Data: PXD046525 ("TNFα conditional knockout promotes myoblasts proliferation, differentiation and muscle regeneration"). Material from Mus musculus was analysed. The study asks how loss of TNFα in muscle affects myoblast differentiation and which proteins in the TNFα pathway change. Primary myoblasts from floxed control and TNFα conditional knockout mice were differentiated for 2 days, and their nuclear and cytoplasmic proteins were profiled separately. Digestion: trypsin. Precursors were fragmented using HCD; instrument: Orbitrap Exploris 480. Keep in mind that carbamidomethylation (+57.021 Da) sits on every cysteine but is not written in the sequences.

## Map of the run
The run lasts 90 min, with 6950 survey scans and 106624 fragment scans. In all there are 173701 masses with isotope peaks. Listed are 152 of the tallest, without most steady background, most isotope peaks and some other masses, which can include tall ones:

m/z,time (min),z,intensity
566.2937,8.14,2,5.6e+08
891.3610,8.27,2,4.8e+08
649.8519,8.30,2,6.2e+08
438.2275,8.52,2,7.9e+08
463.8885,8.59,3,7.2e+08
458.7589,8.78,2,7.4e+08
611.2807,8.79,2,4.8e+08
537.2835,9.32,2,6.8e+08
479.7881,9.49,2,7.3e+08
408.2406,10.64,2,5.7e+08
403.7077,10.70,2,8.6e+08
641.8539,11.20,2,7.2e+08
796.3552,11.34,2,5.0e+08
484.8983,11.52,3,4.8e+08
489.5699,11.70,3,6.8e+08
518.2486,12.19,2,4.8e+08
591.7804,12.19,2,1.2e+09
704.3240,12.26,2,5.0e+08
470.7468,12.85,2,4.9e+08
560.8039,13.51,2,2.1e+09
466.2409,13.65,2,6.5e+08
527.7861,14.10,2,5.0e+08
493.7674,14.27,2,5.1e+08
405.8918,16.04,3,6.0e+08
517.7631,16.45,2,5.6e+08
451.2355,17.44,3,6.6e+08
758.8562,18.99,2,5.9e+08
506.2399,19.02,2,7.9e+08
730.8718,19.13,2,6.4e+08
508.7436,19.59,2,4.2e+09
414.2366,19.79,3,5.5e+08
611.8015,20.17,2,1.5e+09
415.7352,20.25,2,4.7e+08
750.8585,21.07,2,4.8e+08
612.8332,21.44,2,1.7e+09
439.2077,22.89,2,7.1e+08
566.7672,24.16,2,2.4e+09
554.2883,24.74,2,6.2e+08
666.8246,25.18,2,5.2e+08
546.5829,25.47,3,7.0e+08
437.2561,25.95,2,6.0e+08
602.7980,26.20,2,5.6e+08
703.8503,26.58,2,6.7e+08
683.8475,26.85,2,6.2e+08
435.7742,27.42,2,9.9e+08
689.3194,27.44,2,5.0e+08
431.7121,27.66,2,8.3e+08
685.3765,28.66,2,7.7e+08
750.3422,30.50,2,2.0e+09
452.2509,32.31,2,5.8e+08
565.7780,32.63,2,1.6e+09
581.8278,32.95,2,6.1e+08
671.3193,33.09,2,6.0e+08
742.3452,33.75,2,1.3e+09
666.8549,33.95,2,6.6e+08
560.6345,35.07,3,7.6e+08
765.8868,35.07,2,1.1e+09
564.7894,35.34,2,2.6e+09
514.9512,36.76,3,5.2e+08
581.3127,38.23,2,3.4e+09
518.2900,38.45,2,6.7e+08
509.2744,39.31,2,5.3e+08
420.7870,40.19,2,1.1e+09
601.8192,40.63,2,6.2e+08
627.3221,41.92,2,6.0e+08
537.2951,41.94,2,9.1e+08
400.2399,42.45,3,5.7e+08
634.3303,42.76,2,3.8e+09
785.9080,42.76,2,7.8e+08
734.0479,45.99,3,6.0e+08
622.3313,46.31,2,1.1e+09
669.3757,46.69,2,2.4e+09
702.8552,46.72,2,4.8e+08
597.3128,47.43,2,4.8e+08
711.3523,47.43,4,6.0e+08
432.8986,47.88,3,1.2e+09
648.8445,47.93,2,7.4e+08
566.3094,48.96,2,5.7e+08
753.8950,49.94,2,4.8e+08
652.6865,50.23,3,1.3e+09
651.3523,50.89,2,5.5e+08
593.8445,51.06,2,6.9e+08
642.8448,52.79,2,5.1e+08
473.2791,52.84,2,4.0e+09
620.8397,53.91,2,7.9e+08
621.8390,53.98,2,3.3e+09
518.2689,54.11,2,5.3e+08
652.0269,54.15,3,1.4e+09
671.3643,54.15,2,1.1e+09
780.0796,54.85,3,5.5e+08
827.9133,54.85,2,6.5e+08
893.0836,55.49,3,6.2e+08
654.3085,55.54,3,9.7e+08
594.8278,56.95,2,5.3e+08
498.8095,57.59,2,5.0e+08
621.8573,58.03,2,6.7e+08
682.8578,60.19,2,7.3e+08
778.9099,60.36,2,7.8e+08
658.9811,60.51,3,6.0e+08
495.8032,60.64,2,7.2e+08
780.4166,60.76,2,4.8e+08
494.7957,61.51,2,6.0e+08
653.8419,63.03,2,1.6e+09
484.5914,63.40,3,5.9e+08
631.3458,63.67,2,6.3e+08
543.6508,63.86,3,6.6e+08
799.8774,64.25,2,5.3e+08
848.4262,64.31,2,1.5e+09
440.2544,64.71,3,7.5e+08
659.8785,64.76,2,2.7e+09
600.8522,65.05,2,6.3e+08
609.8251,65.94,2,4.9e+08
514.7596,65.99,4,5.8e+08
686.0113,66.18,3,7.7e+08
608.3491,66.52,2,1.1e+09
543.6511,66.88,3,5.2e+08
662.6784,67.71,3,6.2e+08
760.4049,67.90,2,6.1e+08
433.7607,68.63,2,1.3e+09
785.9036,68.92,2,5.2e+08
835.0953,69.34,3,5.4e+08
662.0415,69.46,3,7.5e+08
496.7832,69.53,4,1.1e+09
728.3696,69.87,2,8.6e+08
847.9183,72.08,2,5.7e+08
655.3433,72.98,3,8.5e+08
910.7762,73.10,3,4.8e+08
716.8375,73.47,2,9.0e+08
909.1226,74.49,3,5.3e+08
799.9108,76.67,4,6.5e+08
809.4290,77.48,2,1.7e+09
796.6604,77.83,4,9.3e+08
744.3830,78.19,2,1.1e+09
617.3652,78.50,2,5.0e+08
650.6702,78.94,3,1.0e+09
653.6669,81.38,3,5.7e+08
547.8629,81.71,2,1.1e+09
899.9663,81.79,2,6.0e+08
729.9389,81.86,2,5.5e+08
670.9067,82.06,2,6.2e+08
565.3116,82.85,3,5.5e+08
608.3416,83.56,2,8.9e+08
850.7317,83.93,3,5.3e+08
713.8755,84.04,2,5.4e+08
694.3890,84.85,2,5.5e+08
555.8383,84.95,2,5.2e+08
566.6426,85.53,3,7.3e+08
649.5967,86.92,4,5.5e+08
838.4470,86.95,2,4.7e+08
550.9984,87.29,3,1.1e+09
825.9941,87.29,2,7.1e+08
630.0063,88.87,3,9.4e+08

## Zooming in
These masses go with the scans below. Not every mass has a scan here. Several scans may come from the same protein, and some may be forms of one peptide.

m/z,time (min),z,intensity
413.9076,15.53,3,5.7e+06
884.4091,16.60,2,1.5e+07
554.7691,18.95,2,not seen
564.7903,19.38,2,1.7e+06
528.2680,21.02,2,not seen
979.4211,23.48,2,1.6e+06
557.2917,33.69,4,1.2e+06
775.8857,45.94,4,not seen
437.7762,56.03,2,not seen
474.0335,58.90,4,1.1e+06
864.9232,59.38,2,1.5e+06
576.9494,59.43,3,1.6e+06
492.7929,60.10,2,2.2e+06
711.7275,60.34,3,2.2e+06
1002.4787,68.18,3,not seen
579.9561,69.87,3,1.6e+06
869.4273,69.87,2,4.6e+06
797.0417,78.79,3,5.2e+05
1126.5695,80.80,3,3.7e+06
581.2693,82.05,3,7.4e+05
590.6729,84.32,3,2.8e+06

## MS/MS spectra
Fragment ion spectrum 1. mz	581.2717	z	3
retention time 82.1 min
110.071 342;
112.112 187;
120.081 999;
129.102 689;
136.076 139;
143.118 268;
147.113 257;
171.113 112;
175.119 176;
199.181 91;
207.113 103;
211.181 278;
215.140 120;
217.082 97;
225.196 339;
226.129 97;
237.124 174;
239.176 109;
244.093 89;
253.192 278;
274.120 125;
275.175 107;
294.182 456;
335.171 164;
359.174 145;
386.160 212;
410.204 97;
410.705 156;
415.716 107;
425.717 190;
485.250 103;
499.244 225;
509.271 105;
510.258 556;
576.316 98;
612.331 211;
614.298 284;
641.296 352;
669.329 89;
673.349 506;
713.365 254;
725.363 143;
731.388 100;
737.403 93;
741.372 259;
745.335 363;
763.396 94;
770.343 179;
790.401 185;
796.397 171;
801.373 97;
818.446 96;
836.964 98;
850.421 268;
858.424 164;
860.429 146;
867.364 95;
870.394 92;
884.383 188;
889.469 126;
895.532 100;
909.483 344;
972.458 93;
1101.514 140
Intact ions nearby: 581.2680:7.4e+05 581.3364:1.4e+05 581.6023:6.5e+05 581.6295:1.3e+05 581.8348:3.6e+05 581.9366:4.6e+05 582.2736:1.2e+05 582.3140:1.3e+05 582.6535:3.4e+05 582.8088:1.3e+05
Peak identities:
- 147.113: y1 +K
- 294.182: y2 +F
- 510.258: y4 +SE
- 641.296: y5 +M
- 770.343: y6 +E
- 884.383: y7 +N
- 499.244: y8++ +L
- 485.250: b4
- 614.298: b5 +E
- 745.335: b6 +M
- 858.424: b7 +L
- 972.458: b8 +N
- 1101.514: b9 +E
- 129.102: y1-H2O
- 867.364: y7-NH3
- 207.113: a2
- 359.174: internal MLN
- 110.071: imm. H
- 120.081: imm. F
Ranked matches:
- FSLHEMLNEMSEFK [almost certain, 99%]
Source protein: AMP deaminase 3 (Ampd3, O08739)

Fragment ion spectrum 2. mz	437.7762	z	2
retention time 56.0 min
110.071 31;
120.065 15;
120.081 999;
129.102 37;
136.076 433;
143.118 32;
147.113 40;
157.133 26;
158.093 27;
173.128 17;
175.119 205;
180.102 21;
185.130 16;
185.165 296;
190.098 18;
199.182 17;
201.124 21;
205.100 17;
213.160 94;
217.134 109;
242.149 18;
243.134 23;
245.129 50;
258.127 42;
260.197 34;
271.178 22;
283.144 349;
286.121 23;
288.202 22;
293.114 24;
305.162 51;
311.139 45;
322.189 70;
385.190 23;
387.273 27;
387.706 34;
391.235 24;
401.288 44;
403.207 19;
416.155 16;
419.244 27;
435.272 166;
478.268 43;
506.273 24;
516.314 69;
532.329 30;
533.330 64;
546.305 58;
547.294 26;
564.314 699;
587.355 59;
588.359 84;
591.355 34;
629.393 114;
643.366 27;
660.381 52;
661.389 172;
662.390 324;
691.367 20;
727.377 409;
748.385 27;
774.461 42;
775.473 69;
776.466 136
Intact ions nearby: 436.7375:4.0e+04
Peak identities:
- 147.113: y1 +K
- 260.197: y2 +L
- 391.235: y3 +M
- 478.268: y4 +S
- 591.355: y5 +I
- 662.390: y6 +A
- 775.473: y7 +I
- 213.160: b2 +VI
- 129.102: y1-H2O
- 185.165: a2
Ranked matches:
- VIAISMLK [almost certain, 99%]
Source protein: Dedicator of cytokinesis protein 9 (Dock9, Q8BIK4)

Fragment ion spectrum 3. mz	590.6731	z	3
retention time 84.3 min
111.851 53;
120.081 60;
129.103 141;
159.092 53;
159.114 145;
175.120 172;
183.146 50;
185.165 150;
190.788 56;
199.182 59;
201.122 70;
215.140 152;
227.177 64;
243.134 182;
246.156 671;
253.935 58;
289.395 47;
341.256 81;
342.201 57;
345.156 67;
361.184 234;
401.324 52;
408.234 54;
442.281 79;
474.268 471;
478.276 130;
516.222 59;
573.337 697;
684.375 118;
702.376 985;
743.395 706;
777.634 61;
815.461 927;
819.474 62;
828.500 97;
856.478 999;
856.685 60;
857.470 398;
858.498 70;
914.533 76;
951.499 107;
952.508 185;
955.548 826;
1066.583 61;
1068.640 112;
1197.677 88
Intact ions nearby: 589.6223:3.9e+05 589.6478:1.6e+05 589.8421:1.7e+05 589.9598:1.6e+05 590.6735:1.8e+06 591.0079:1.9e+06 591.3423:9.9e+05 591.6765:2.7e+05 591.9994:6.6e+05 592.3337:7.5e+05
Peak identities:
- 175.120: y1 +R
- 246.156: y2 +A
- 361.184: y3 +D
- 474.268: y4 +L
- 573.337: y5 +V
- 702.376: y6 +E
- 815.461: y7 +L
- 408.234: y7++
- 914.533: y8 +V
- 341.256: b3 +KVI
- 743.395: b7
- 856.478: b8 +I
- 955.548: b9 +V
- 478.276: b9++
- 1068.640: b10 +L
- 1197.677: b11 +E
- 684.375: y6-H2O
- 215.140: internal IE-CO
- 243.134: internal IE
- 342.201: internal VIE
Ranked matches:
- KVIEASDIVLEVLDAR [almost certain, 99%]
Source protein: Guanine nucleotide-binding protein-like 3 (Gnl3, Q8CI11)

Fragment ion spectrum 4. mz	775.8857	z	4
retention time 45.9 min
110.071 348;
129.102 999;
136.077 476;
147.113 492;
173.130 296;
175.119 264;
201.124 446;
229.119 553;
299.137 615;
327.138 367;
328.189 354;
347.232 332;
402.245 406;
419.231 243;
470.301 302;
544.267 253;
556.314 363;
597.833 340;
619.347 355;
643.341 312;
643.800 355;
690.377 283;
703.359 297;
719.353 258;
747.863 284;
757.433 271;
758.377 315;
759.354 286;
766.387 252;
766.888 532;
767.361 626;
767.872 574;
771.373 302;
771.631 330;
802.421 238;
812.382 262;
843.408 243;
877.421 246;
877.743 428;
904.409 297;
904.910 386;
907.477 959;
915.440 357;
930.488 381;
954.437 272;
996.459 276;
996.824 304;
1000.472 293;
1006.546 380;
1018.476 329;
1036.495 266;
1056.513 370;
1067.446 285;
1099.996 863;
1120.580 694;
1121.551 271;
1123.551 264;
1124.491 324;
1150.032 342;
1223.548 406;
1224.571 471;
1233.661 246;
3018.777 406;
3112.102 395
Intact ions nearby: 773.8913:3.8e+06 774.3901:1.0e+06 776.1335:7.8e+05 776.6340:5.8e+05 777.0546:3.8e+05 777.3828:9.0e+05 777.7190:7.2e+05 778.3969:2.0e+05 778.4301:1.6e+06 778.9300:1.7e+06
Peak identities:
- 147.113: y1 +K
- 419.231: y4 +GSQ
- 619.347: y6 +SL
- 690.377: y7 +A
- 904.409: y17++
- 1018.476: y19++ +EV
- 1099.996: y20++ +Y
- 812.382: y22+++ +HV
- 877.743: y24+++ +PV
- 915.440: y25+++ +L
- 996.459: y27+++ +DK
- 229.119: b2 +LD
- 470.301: b4 +KL
- 402.245: b7++ +PVH
- 597.833: b10++ +VYE
- 129.102: y1-H2O
- 201.124: a2
- 771.373: prec-H2O++++
- 771.631: prec-NH3++++
- 110.071: imm. H
- 136.077: imm. Y
- 904.910: y17++ isotope
Ranked matches:
- LDKLPVHVYEVDEEADKDEDAASLGSQK [highly likely, 90%]
Source protein: Dedicator of cytokinesis protein 9 (Dock9, Q8BIK4)

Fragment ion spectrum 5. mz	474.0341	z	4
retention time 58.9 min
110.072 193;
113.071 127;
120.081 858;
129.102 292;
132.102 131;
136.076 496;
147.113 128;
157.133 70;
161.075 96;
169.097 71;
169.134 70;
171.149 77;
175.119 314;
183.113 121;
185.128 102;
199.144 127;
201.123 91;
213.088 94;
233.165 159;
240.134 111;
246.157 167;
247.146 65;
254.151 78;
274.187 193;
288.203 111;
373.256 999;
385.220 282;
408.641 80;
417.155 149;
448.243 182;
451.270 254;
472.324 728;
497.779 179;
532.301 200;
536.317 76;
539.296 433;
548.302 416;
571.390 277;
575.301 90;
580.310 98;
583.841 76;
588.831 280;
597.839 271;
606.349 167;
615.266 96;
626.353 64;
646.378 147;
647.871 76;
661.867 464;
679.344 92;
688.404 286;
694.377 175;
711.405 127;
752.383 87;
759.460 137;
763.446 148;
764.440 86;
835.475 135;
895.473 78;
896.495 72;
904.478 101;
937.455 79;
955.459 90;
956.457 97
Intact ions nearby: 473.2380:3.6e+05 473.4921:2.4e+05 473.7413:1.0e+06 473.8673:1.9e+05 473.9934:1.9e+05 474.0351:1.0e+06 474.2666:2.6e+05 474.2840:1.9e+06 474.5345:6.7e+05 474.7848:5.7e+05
Peak identities:
- 175.119: y1 +R
- 274.187: y2 +V
- 373.256: y3 +V
- 472.324: y4 +V
- 571.390: y5 +V
- 169.097: b2 +AP
- 895.473: b8
- 448.243: b8++
- 497.779: b9++ +V
- 548.302: b10++ +T
- 597.839: b11++ +V
- 661.867: b12++ +Q
- 711.405: b13++ +V
- 539.296: b10-H2O++
- 588.831: b11-H2O++
- 171.149: internal VV-CO
- 183.113: internal VT-H2O
- 199.144: internal VV
- 201.123: internal VT
- 110.072: imm. H
Ranked matches:
- APIHLPEHVTVQVVVVR [almost certain, 99%]
Source protein: Beta-parvin (Parvb, Q9ES46)

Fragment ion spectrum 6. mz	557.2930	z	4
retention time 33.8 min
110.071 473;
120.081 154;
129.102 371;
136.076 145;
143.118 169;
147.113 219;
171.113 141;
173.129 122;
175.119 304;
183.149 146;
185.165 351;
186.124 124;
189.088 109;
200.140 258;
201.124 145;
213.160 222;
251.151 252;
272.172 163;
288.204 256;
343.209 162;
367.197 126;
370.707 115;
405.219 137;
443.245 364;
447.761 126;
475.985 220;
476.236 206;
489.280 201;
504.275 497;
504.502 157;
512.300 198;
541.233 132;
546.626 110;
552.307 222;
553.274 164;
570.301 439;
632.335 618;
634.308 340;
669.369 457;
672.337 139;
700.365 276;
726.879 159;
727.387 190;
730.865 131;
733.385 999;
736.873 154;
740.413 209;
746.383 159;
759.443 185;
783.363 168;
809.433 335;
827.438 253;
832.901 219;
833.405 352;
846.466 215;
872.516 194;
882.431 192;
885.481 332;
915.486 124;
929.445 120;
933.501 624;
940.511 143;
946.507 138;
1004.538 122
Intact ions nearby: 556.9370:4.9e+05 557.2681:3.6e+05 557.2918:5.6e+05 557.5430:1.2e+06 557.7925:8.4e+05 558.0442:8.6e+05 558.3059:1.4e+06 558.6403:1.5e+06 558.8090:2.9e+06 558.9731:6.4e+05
Peak identities:
- 175.119: y1 +R
- 288.204: y2 +L
- 512.300: y4 +SH
- 783.363: y13++
- 832.901: y14++ +V
- 882.431: y15++ +V
- 634.308: y16+++ +H
- 475.985: y16++++
- 213.160: b2 +VI
- 736.873: b13++
- 185.165: a2
- 110.071: imm. H
- 476.236: y16++++ isotope
- 833.405: y14++ isotope
Ranked matches:
- VIIHVVAQCHEEGLESHLR [almost certain, 99%]
Source protein: Dedicator of cytokinesis protein 9 (Dock9, Q8BIK4)

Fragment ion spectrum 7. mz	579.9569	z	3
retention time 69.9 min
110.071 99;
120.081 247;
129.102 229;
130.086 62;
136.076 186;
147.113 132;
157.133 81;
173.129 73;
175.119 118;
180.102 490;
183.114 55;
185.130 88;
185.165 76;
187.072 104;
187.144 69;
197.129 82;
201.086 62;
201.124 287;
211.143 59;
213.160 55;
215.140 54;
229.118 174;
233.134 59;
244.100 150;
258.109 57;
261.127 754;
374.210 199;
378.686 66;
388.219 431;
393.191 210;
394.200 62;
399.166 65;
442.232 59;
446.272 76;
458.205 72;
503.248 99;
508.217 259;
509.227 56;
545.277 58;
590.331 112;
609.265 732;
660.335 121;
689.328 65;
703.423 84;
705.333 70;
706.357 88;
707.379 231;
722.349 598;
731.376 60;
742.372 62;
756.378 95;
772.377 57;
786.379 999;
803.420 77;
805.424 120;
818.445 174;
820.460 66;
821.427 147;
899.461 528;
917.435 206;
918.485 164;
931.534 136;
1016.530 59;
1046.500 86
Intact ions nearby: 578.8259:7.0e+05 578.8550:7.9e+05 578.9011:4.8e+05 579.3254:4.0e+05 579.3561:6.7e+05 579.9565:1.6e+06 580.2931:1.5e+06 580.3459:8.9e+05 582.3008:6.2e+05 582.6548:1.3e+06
Peak identities:
- 175.119: y1 +R
- 393.191: y3 +MS
- 508.217: y4 +D
- 609.265: y5 +T
- 722.349: y6 +L
- 185.130: b2 +LA
- 442.232: b4 +EQ
- 660.335: b6 +FA
- 731.376: b7 +A
- 917.435: b9 +GE
- 157.133: a2
- 258.109: internal AGE
- 120.081: imm. F
Ranked matches:
- LAEQFAAGEVLTDMSR [almost certain, 99%]
Source protein: Serine/threonine-protein kinase VRK1 (Vrk1, Q80X41)
Probably mixed in: IM(+15.99)LPWDPSGK (2+, m/z 580.30): y1 147.113, b2 261.127, b3 374.210, y4 388.219, y5 503.248, y6 689.328, y7 786.379, y8 899.461, y9 1046.500

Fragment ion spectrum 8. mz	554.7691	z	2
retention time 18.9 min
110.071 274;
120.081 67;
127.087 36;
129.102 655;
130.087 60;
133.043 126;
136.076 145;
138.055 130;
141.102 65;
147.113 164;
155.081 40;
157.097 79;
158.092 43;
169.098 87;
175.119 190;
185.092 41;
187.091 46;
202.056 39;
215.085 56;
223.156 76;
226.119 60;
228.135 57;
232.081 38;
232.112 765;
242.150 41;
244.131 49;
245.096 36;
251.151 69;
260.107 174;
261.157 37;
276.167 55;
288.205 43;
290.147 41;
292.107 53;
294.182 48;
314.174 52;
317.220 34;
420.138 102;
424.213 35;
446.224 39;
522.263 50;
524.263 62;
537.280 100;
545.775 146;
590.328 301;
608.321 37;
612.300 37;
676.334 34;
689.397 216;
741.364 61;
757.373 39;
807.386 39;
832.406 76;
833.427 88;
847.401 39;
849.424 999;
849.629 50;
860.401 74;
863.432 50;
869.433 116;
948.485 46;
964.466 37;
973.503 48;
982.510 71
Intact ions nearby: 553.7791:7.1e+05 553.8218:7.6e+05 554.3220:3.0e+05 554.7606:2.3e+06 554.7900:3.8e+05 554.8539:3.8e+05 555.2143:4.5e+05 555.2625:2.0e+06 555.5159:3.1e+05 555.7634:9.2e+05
Peak identities:
- 175.119: y1 +R
- 288.205: y2 +I
- 590.328: y5 +SNT
- 689.397: y6 +V
- 849.424: y7 +C
- 948.485: y8 +V
- 260.107: b2 +CV
- 420.138: b3 +C
- 158.092: y1-NH3
- 832.406: y7-NH3
- 133.043: a1
- 232.112: a2
Ranked matches:
- CVCVSNTIR [almost certain, 99%]
Source protein: AT-rich interactive domain-containing protein 1A (Arid1a, A2BH40)

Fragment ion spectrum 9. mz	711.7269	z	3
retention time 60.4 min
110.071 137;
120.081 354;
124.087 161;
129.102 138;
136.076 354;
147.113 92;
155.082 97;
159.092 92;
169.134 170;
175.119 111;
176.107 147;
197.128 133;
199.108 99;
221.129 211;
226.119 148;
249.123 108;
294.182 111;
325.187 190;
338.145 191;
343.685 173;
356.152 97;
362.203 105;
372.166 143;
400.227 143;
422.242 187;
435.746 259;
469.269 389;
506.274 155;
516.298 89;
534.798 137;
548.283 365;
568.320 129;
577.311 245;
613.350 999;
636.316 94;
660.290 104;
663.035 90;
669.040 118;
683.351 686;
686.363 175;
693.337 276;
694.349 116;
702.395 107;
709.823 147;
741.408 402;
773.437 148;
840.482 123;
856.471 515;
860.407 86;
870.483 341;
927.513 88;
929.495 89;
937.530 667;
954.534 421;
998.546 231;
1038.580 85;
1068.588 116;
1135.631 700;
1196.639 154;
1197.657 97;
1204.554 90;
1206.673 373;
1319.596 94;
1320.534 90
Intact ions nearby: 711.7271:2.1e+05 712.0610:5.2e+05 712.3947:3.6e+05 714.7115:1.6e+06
Peak identities:
- 175.119: y1 +R
- 516.298: y4 +PMI
- 613.350: y5 +P
- 741.408: y6 +Q
- 840.482: y7 +V
- 937.530: y8 +P
- 469.269: y8++
- 1038.580: y9 +T
- 1135.631: y10 +P
- 568.320: y10++
- 1206.673: y11 +A
- 856.471: y16++
- 954.534: y18++ +PV
- 669.040: y19+++ +P
- 226.119: b3 +AGP
- 422.242: b5 +PV
- 927.513: b10
- 998.546: b11 +A
- 1196.639: b13 +PT
- 155.082: internal GP
- 169.134: internal PV-CO
- 197.128: internal PV
- 199.108: internal PT
- 294.182: internal PPV
- 325.187: internal PVQ
- 506.274: internal PASHI
- 577.311: internal PASHIA
- 110.071: imm. H
Ranked matches:
- AGPPVPASHIAPTPVQPPMIR [almost certain, 99%]
Source protein: AT-rich interactive domain-containing protein 1A (Arid1a, A2BH40)

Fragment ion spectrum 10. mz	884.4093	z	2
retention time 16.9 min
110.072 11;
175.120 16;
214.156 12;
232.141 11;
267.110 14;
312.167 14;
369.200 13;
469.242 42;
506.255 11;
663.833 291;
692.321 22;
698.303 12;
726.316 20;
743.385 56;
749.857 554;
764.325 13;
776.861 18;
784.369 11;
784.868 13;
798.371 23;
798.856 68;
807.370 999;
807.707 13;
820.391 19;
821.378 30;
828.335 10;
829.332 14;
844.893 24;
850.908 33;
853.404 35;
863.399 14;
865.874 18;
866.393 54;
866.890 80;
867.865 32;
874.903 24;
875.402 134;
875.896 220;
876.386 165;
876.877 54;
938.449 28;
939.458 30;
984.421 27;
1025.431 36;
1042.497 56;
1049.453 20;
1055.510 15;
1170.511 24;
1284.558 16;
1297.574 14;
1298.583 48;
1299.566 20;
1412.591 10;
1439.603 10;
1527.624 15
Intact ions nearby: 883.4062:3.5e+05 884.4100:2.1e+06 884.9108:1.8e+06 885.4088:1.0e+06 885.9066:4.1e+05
Peak identities: no ion series assigned
Ranked matches: no confident match

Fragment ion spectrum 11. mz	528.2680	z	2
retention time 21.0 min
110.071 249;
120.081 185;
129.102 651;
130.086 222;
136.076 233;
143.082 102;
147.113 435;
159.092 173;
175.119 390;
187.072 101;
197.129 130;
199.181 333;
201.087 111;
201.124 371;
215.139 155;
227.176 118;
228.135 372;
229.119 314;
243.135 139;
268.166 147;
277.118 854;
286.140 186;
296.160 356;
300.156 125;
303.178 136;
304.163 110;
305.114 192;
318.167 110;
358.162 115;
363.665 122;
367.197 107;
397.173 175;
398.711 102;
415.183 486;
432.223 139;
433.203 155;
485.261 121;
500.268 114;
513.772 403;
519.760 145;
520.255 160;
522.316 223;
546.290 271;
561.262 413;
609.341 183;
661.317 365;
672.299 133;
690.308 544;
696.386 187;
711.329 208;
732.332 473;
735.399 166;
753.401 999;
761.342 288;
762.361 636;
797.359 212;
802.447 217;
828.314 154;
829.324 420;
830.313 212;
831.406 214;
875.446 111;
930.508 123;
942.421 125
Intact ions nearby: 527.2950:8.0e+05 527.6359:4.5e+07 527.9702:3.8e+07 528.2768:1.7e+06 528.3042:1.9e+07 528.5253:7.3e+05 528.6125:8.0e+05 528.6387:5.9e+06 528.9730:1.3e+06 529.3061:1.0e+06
Peak identities:
- 147.113: y1 +K
- 129.102: y1-H2O
- 130.086: y1-NH3
- 519.760: prec-NH3++
- 110.071: imm. H
- 159.092: imm. W
Ranked matches:
- WNVDSIHGK [about even, 50%]
Source protein: Beta-parvin (Parvb, Q9ES46), if the peptide is right

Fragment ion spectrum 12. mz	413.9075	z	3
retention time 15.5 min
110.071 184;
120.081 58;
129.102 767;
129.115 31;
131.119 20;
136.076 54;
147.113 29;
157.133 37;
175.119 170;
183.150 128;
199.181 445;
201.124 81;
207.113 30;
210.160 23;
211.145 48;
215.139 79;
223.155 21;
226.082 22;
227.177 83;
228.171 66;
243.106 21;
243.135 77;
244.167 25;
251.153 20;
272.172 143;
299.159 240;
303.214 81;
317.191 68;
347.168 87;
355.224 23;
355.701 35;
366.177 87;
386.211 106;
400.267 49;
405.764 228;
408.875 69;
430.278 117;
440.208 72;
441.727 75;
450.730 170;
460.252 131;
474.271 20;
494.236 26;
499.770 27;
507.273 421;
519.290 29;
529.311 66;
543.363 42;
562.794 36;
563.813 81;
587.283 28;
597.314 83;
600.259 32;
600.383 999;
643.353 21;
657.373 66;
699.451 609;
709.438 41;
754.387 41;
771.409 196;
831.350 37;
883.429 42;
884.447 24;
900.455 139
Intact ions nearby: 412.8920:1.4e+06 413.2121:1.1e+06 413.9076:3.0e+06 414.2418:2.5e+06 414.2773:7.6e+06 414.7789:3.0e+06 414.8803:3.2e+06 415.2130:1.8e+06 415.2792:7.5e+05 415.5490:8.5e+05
Peak identities:
- 175.119: y1 +R
- 272.172: y2 +P
- 400.267: y3 +K
- 529.311: y4 +E
- 657.373: y5 +Q
- 771.409: y6 +N
- 386.211: y6++
- 900.455: y7 +E
- 450.730: y7++
- 507.273: y8++ +I
- 563.813: y9++ +I
- 227.177: b2 +LI
- 754.387: y6-NH3
- 883.429: y7-NH3
- 441.727: y7-H2O++
- 199.181: a2
- 129.115: imm. R
Ranked matches:
- LIIENQEKPR [almost certain, 99%]
Source protein: LYR motif-containing protein 4 (Lyrm4, Q8K215)

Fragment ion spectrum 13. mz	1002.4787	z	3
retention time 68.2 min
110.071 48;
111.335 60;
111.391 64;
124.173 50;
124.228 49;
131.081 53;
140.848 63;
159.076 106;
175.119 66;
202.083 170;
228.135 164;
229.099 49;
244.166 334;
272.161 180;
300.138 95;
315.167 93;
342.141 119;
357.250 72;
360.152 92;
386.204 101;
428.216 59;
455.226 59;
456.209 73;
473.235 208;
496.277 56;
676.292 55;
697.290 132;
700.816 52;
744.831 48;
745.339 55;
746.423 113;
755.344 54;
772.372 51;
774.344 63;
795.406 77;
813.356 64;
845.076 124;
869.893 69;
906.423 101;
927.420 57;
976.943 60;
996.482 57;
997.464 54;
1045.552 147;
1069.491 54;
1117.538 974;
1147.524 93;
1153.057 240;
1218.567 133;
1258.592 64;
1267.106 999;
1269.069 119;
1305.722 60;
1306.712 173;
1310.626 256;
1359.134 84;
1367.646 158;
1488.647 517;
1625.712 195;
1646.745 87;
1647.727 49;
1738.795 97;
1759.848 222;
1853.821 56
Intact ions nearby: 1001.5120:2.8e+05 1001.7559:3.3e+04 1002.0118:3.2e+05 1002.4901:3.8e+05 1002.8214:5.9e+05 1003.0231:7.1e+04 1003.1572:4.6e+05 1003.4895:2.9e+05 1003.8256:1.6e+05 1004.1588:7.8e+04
Peak identities:
- 175.119: y1 +R
- 676.292: y5
- 1147.524: y9
- 1488.647: y12 +PED
- 744.831: y12++
- 1625.712: y13 +H
- 813.356: y13++
- 1738.795: y14 +I
- 869.893: y14++
- 1853.821: y15 +D
- 927.420: y15++
- 976.943: y16++ +V
- 1117.538: y19++ +PAL
- 1153.057: y20++ +A
- 1218.567: y21++ +M
- 1267.106: y22++ +P
- 1310.626: y23++ +S
- 1367.646: y24++ +N
- 159.076: b2 +SA
- 272.161: b3 +I
- 386.204: b4 +N
- 473.235: b5 +S
- 772.372: b8 +PMA
- 1258.592: y22-NH3++
- 1359.134: y24-NH3++
- 455.226: b5-H2O
- 456.209: b5-NH3
- 755.344: b8-NH3
- 131.081: a2
- 244.166: a3
- 996.482: prec-H2O+++
- 202.083: internal NS
- 228.135: internal IN
- 300.138: internal PMA
- 315.167: internal INS
- 496.277: internal PALVD
- 110.071: imm. H
- 745.339: y12++ isotope
Ranked matches:
- SAINSPMAPALVDIHPEDTQLEENEER [almost certain, 99%]
Source protein: Beta-parvin (Parvb, Q9ES46)

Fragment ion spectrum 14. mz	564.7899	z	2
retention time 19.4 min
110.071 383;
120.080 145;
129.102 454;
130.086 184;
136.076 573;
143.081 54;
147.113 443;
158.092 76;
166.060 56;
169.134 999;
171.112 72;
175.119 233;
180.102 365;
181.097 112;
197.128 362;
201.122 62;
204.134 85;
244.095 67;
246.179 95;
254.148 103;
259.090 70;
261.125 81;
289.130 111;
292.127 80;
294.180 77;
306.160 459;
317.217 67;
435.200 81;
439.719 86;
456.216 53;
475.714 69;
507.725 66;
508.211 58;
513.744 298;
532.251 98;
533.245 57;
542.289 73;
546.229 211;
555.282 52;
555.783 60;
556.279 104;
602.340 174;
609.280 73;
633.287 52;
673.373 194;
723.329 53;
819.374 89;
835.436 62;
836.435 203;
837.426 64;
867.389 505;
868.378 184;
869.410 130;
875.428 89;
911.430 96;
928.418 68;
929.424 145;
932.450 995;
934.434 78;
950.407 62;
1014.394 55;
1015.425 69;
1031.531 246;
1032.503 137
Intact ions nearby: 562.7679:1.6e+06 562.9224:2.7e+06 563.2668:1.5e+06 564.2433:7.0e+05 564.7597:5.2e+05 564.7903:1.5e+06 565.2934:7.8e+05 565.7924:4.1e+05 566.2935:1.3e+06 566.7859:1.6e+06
Peak identities:
- 147.113: y1 +K
- 246.179: y2 +V
- 602.340: y5 +PCV
- 673.373: y6 +A
- 875.428: y8 +SD
- 932.450: y9 +G
- 1031.531: y10 +V
- 197.128: b2 +PV
- 254.148: b3 +G
- 456.216: b5 +SD
- 129.102: y1-H2O
- 130.086: y1-NH3
- 169.134: a2
- 555.783: prec-H2O++
- 556.279: prec-NH3++
Ranked matches:
- PVGSDAPCVVK [almost certain, 99%]
Source protein: Serine/threonine-protein kinase VRK1 (Vrk1, Q80X41)

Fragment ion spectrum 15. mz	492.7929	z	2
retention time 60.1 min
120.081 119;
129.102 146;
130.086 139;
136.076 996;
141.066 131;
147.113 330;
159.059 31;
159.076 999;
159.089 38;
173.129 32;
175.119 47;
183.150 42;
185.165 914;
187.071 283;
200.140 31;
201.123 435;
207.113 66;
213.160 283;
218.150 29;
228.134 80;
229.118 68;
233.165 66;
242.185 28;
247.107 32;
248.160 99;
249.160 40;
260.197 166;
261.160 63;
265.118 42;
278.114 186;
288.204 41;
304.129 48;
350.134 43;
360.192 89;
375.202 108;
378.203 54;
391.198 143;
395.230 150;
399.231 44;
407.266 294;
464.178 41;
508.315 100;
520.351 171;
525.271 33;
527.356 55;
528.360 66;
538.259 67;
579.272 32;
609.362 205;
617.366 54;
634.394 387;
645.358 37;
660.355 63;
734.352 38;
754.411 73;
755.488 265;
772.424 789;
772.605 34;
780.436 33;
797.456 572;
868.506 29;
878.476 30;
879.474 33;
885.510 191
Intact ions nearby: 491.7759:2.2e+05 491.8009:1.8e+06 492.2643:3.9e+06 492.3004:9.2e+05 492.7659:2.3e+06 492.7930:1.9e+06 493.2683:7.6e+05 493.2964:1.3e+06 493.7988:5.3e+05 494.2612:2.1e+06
Peak identities:
- 147.113: y1 +K
- 248.160: y2 +T
- 395.230: y3 +F
- 508.315: y4 +L
- 609.362: y5 +T
- 772.424: y6 +Y
- 885.510: y7 +L
- 213.160: b2 +VL
- 129.102: y1-H2O
- 130.086: y1-NH3
- 378.203: y3-NH3
- 754.411: y6-H2O
- 185.165: a2
- 233.165: internal LF-CO
- 247.107: internal YT-H2O
- 261.160: internal LF
- 265.118: internal YT
- 525.271: internal YTLF
- 120.081: imm. F
- 136.076: imm. Y
Ranked matches:
- VLYTLFTK [almost certain, 99%]
Source protein: Beta-parvin (Parvb, Q9ES46)

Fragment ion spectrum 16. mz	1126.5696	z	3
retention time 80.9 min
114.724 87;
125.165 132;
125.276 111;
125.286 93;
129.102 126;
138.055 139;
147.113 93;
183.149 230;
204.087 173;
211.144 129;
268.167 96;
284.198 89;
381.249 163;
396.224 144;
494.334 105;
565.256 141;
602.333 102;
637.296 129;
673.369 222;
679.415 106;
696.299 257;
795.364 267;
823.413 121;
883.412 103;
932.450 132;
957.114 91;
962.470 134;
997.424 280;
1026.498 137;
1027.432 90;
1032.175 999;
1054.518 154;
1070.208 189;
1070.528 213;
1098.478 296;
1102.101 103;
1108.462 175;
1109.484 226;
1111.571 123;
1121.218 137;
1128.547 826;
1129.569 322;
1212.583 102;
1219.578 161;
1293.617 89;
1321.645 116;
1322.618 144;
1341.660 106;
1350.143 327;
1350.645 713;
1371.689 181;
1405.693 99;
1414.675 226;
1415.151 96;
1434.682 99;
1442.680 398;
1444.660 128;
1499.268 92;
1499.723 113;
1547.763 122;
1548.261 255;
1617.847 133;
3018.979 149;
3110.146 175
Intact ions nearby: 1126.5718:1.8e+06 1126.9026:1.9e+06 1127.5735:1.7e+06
Compared with scan 14, the neutral mass is about 2249.12 Da heavier. Shared peaks include that scan's y1, y5, y6 and y9.
Peak identities:
- 147.113: y1 +K
- 602.333: y5
- 673.369: y6 +A
- 932.450: y9 +GSD
- 823.413: y16++
- 1054.518: y20++
- 1219.578: y23++ +GCI
- 1321.645: y25++ +GF
- 1350.143: y26++ +G
- 1442.680: y28++ +GQ
- 1547.763: y30++ +PI
- 1032.175: y30+++
- 284.198: b3 +LGL
- 381.249: b4 +P
- 494.334: b5 +I
- 679.415: b7 +GQ
- 1617.847: b16
- 129.102: y1-H2O
- 268.167: internal GLP
- 396.224: internal PIGQ
- 1350.645: y26++ isotope
- 1548.261: y30++ isotope
Ranked matches:
- LGLPIGQGGFGCIYLADTNSSKPVGSDAPCVVK [highly likely, 90%]
Source protein: Serine/threonine-protein kinase VRK1 (Vrk1, Q80X41)

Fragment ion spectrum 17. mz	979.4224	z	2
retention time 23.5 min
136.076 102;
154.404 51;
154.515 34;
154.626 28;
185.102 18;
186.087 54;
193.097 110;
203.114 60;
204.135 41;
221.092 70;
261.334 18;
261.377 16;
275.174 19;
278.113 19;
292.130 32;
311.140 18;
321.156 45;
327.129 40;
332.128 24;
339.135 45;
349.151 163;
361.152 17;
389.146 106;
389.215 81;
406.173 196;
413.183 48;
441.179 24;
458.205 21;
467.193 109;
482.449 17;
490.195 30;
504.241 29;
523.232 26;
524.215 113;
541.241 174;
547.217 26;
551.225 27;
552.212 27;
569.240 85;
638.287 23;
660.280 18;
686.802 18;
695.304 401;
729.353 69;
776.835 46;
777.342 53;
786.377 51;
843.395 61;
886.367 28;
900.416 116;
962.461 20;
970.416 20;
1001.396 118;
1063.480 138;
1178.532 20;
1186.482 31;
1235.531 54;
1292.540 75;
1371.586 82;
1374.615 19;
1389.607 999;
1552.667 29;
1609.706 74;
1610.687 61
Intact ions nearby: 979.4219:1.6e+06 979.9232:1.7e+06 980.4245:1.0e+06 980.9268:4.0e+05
Peak identities:
- 204.135: y2 +GK
- 275.174: y3 +A
- 389.215: y5 +GG
- 504.241: y6 +D
- 729.353: y8 +PQ
- 786.377: y9 +G
- 843.395: y10 +G
- 900.416: y11 +G
- 1063.480: y12 +Y
- 1235.531: y14 +GD
- 1292.540: y15 +G
- 1389.607: y16 +P
- 695.304: y16++
- 1552.667: y17 +Y
- 776.835: y17++
- 1609.706: y18 +G
- 221.092: b2 +GY
- 349.151: b3 +Q
- 406.173: b4 +G
- 569.240: b5 +Y
- 523.232: y12-H2O++
- 1371.586: y16-H2O
- 332.128: b3-NH3
- 389.146: b4-NH3
- 551.225: b5-H2O
- 552.212: b5-NH3
- 193.097: a2
- 321.156: a3
- 541.241: a5
- 970.416: prec-H2O++
- 186.087: internal QG
- 278.113: internal YGG
- 292.130: internal YQ
- 327.129: internal PGGD
- 490.195: internal PGGDY
- 547.217: internal PGGDYG
- 136.076: imm. Y
- 777.342: y17++ isotope
Ranked matches:
- GYQGYPGGDYGGGPQDGGAGK [almost certain, 99%]
Source protein: AT-rich interactive domain-containing protein 1A (Arid1a, A2BH40)

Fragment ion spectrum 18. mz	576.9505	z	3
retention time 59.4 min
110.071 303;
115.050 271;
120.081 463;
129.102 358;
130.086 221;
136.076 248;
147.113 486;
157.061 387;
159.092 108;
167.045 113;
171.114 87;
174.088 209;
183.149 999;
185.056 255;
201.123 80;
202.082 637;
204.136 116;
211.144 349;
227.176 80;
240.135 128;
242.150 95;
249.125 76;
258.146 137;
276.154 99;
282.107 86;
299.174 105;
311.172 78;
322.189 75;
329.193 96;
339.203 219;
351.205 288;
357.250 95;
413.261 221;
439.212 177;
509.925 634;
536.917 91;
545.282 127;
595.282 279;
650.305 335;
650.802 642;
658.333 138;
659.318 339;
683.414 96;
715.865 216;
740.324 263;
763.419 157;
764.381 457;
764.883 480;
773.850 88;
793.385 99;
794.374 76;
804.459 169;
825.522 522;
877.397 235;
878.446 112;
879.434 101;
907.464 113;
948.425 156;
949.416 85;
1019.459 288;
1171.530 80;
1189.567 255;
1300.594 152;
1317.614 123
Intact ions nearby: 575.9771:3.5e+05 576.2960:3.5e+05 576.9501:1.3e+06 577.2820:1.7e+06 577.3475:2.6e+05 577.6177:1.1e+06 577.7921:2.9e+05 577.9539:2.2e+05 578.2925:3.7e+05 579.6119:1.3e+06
Peak identities:
- 147.113: y1 +K
- 276.154: y2 +E
- 439.212: y3 +Y
- 740.324: y5 +WD
- 877.397: y6 +H
- 948.425: y7 +A
- 1019.459: y8 +A
- 1189.567: y10 +GL
- 595.282: y10++
- 1317.614: y11 +Q
- 659.318: y11++
- 715.865: y12++ +I
- 764.381: y13++ +P
- 509.925: y13+++
- 202.082: b2 +SN
- 129.102: y1-H2O
- 130.086: y1-NH3
- 258.146: y2-H2O
- 1171.530: y10-H2O
- 1300.594: y11-NH3
- 650.305: y11-H2O++
- 650.802: y11-NH3++
- 185.056: b2-NH3
- 282.107: b3-NH3
- 763.419: b8-H2O
- 174.088: a2
- 171.114: internal GL
- 183.149: internal PI-CO
- 211.144: internal PI
- 242.150: internal IQ
- 299.174: internal IQG
- 339.203: internal PIQ
- 110.071: imm. H
- 136.076: imm. Y
- 159.092: imm. W
- 764.883: y13++ isotope
Ranked matches:
- SNPIQGLAAHWDYEK [almost certain, 99%]
Source protein: Cytochrome c oxidase subunit 4 isoform 2, mitochondrial (Cox4i2, Q91W29)

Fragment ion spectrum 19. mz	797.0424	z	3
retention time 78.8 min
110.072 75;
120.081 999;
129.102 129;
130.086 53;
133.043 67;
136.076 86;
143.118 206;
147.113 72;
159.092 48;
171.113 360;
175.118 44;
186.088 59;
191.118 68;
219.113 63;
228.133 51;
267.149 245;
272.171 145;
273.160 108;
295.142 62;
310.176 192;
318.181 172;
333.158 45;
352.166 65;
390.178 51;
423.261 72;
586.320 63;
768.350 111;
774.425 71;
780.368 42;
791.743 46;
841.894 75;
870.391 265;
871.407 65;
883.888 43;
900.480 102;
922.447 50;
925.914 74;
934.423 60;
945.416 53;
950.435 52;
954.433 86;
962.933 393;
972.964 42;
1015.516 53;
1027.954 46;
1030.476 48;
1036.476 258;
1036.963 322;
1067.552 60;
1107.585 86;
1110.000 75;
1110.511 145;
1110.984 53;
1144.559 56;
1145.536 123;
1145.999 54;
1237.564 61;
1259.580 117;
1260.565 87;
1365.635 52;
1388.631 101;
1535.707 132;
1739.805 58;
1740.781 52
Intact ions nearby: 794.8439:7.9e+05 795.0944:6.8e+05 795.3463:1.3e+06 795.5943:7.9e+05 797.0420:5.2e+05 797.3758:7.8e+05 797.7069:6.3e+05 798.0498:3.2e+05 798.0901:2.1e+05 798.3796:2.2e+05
Peak identities:
- 147.113: y1 +K
- 310.176: y2 +Y
- 423.261: y3 +I
- 586.320: y4 +Y
- 900.480: y7 +GKE
- 1015.516: y8 +D
- 1144.559: y9 +E
- 1259.580: y10 +D
- 1388.631: y11 +E
- 1535.707: y12 +F
- 768.350: y12++
- 841.894: y13++ +F
- 1739.805: y14 +G
- 870.391: y14++
- 934.423: y15++ +Q
- 962.933: y16++ +G
- 1036.476: y17++ +F
- 1110.000: y18++ +F
- 1145.536: y19++ +A
- 171.113: b2 +VA
- 318.181: b3 +F
- 129.102: y1-H2O
- 130.086: y1-NH3
- 925.914: y15-NH3++
- 954.433: y16-NH3++
- 1027.954: y17-NH3++
- 143.118: a2
- 186.088: internal GQ
- 191.118: internal AF-CO
- 219.113: internal AF
- 267.149: internal FF-CO
- 295.142: internal FF
- 333.158: internal FGQ
- 352.166: internal FFG
- 390.178: internal FGQG
- 120.081: imm. F
- 136.076: imm. Y
- 1110.511: y18++ isotope
Ranked matches:
- VAFFGQGFFEDEDGKEYIYK [almost certain, 99%]
Source protein: a variant or close relative of Dedicator of cytokinesis protein 9 (Dock9, Q8BIK4)

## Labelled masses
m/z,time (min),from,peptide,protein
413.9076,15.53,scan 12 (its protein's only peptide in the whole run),LIIENQEKPR,Lyrm4 (rests on one peptide)
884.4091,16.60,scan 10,no label,-
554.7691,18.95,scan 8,CVCVSNTIR,Arid1a
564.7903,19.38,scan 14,PVGSDAPCVVK,Vrk1
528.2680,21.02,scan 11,WNVDSIHGK (uncertain),"Parvb, if the peptide is right"
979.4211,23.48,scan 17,GYQGYPGGDYGGGPQDGGAGK,Arid1a
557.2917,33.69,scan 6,VIIHVVAQCHEEGLESHLR,Dock9
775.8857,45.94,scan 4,LDKLPVHVYEVDEEADKDEDAASLGSQK,Dock9
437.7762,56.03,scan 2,VIAISMLK,Dock9
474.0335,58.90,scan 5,APIHLPEHVTVQVVVVR,Parvb
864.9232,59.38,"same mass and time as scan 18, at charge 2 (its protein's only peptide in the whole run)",SNPIQGLAAHWDYEK,Cox4i2 (rests on one peptide)
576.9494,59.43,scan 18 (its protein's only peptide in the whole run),SNPIQGLAAHWDYEK,Cox4i2 (rests on one peptide)
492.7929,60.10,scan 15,VLYTLFTK,Parvb
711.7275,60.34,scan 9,AGPPVPASHIAPTPVQPPMIR,Arid1a
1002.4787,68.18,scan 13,SAINSPMAPALVDIHPEDTQLEENEER,Parvb
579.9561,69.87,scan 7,LAEQFAAGEVLTDMSR,Vrk1
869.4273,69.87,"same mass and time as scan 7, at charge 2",LAEQFAAGEVLTDMSR,Vrk1
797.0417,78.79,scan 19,VAFFGQGFFEDEDGKEYIYK,a variant or close relative of Dock9
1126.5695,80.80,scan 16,LGLPIGQGGFGCIYLADTNSSKPVGSDAPCVVK,Vrk1
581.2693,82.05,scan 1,FSLHEMLNEMSEFK,Ampd3
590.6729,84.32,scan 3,KVIEASDIVLEVLDAR,Gnl3

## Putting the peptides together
- Scans 2, 4, 6 and 19: 4 peptides of Dedicator of cytokinesis protein 9 (Dock9, Q8BIK4) or of its close relatives.
- Scans 5, 13 and 15: 3 peptides of Beta-parvin (Parvb, Q9ES46). These scans cover residues 48-74, 196-212 and 353-360 of its 365 residues. Scan 11 may belong here too.
- Scans 7, 14 and 16: 3 peptides of Serine/threonine-protein kinase VRK1 (Vrk1, Q80X41). These scans cover residues 19-34 and 39-71 of its 440 residues.
- Scans 8, 9 and 17: 3 peptides of AT-rich interactive domain-containing protein 1A (Arid1a, A2BH40). These scans cover residues 308-328, 1617-1637 and 1979-1987 of its 2283 residues.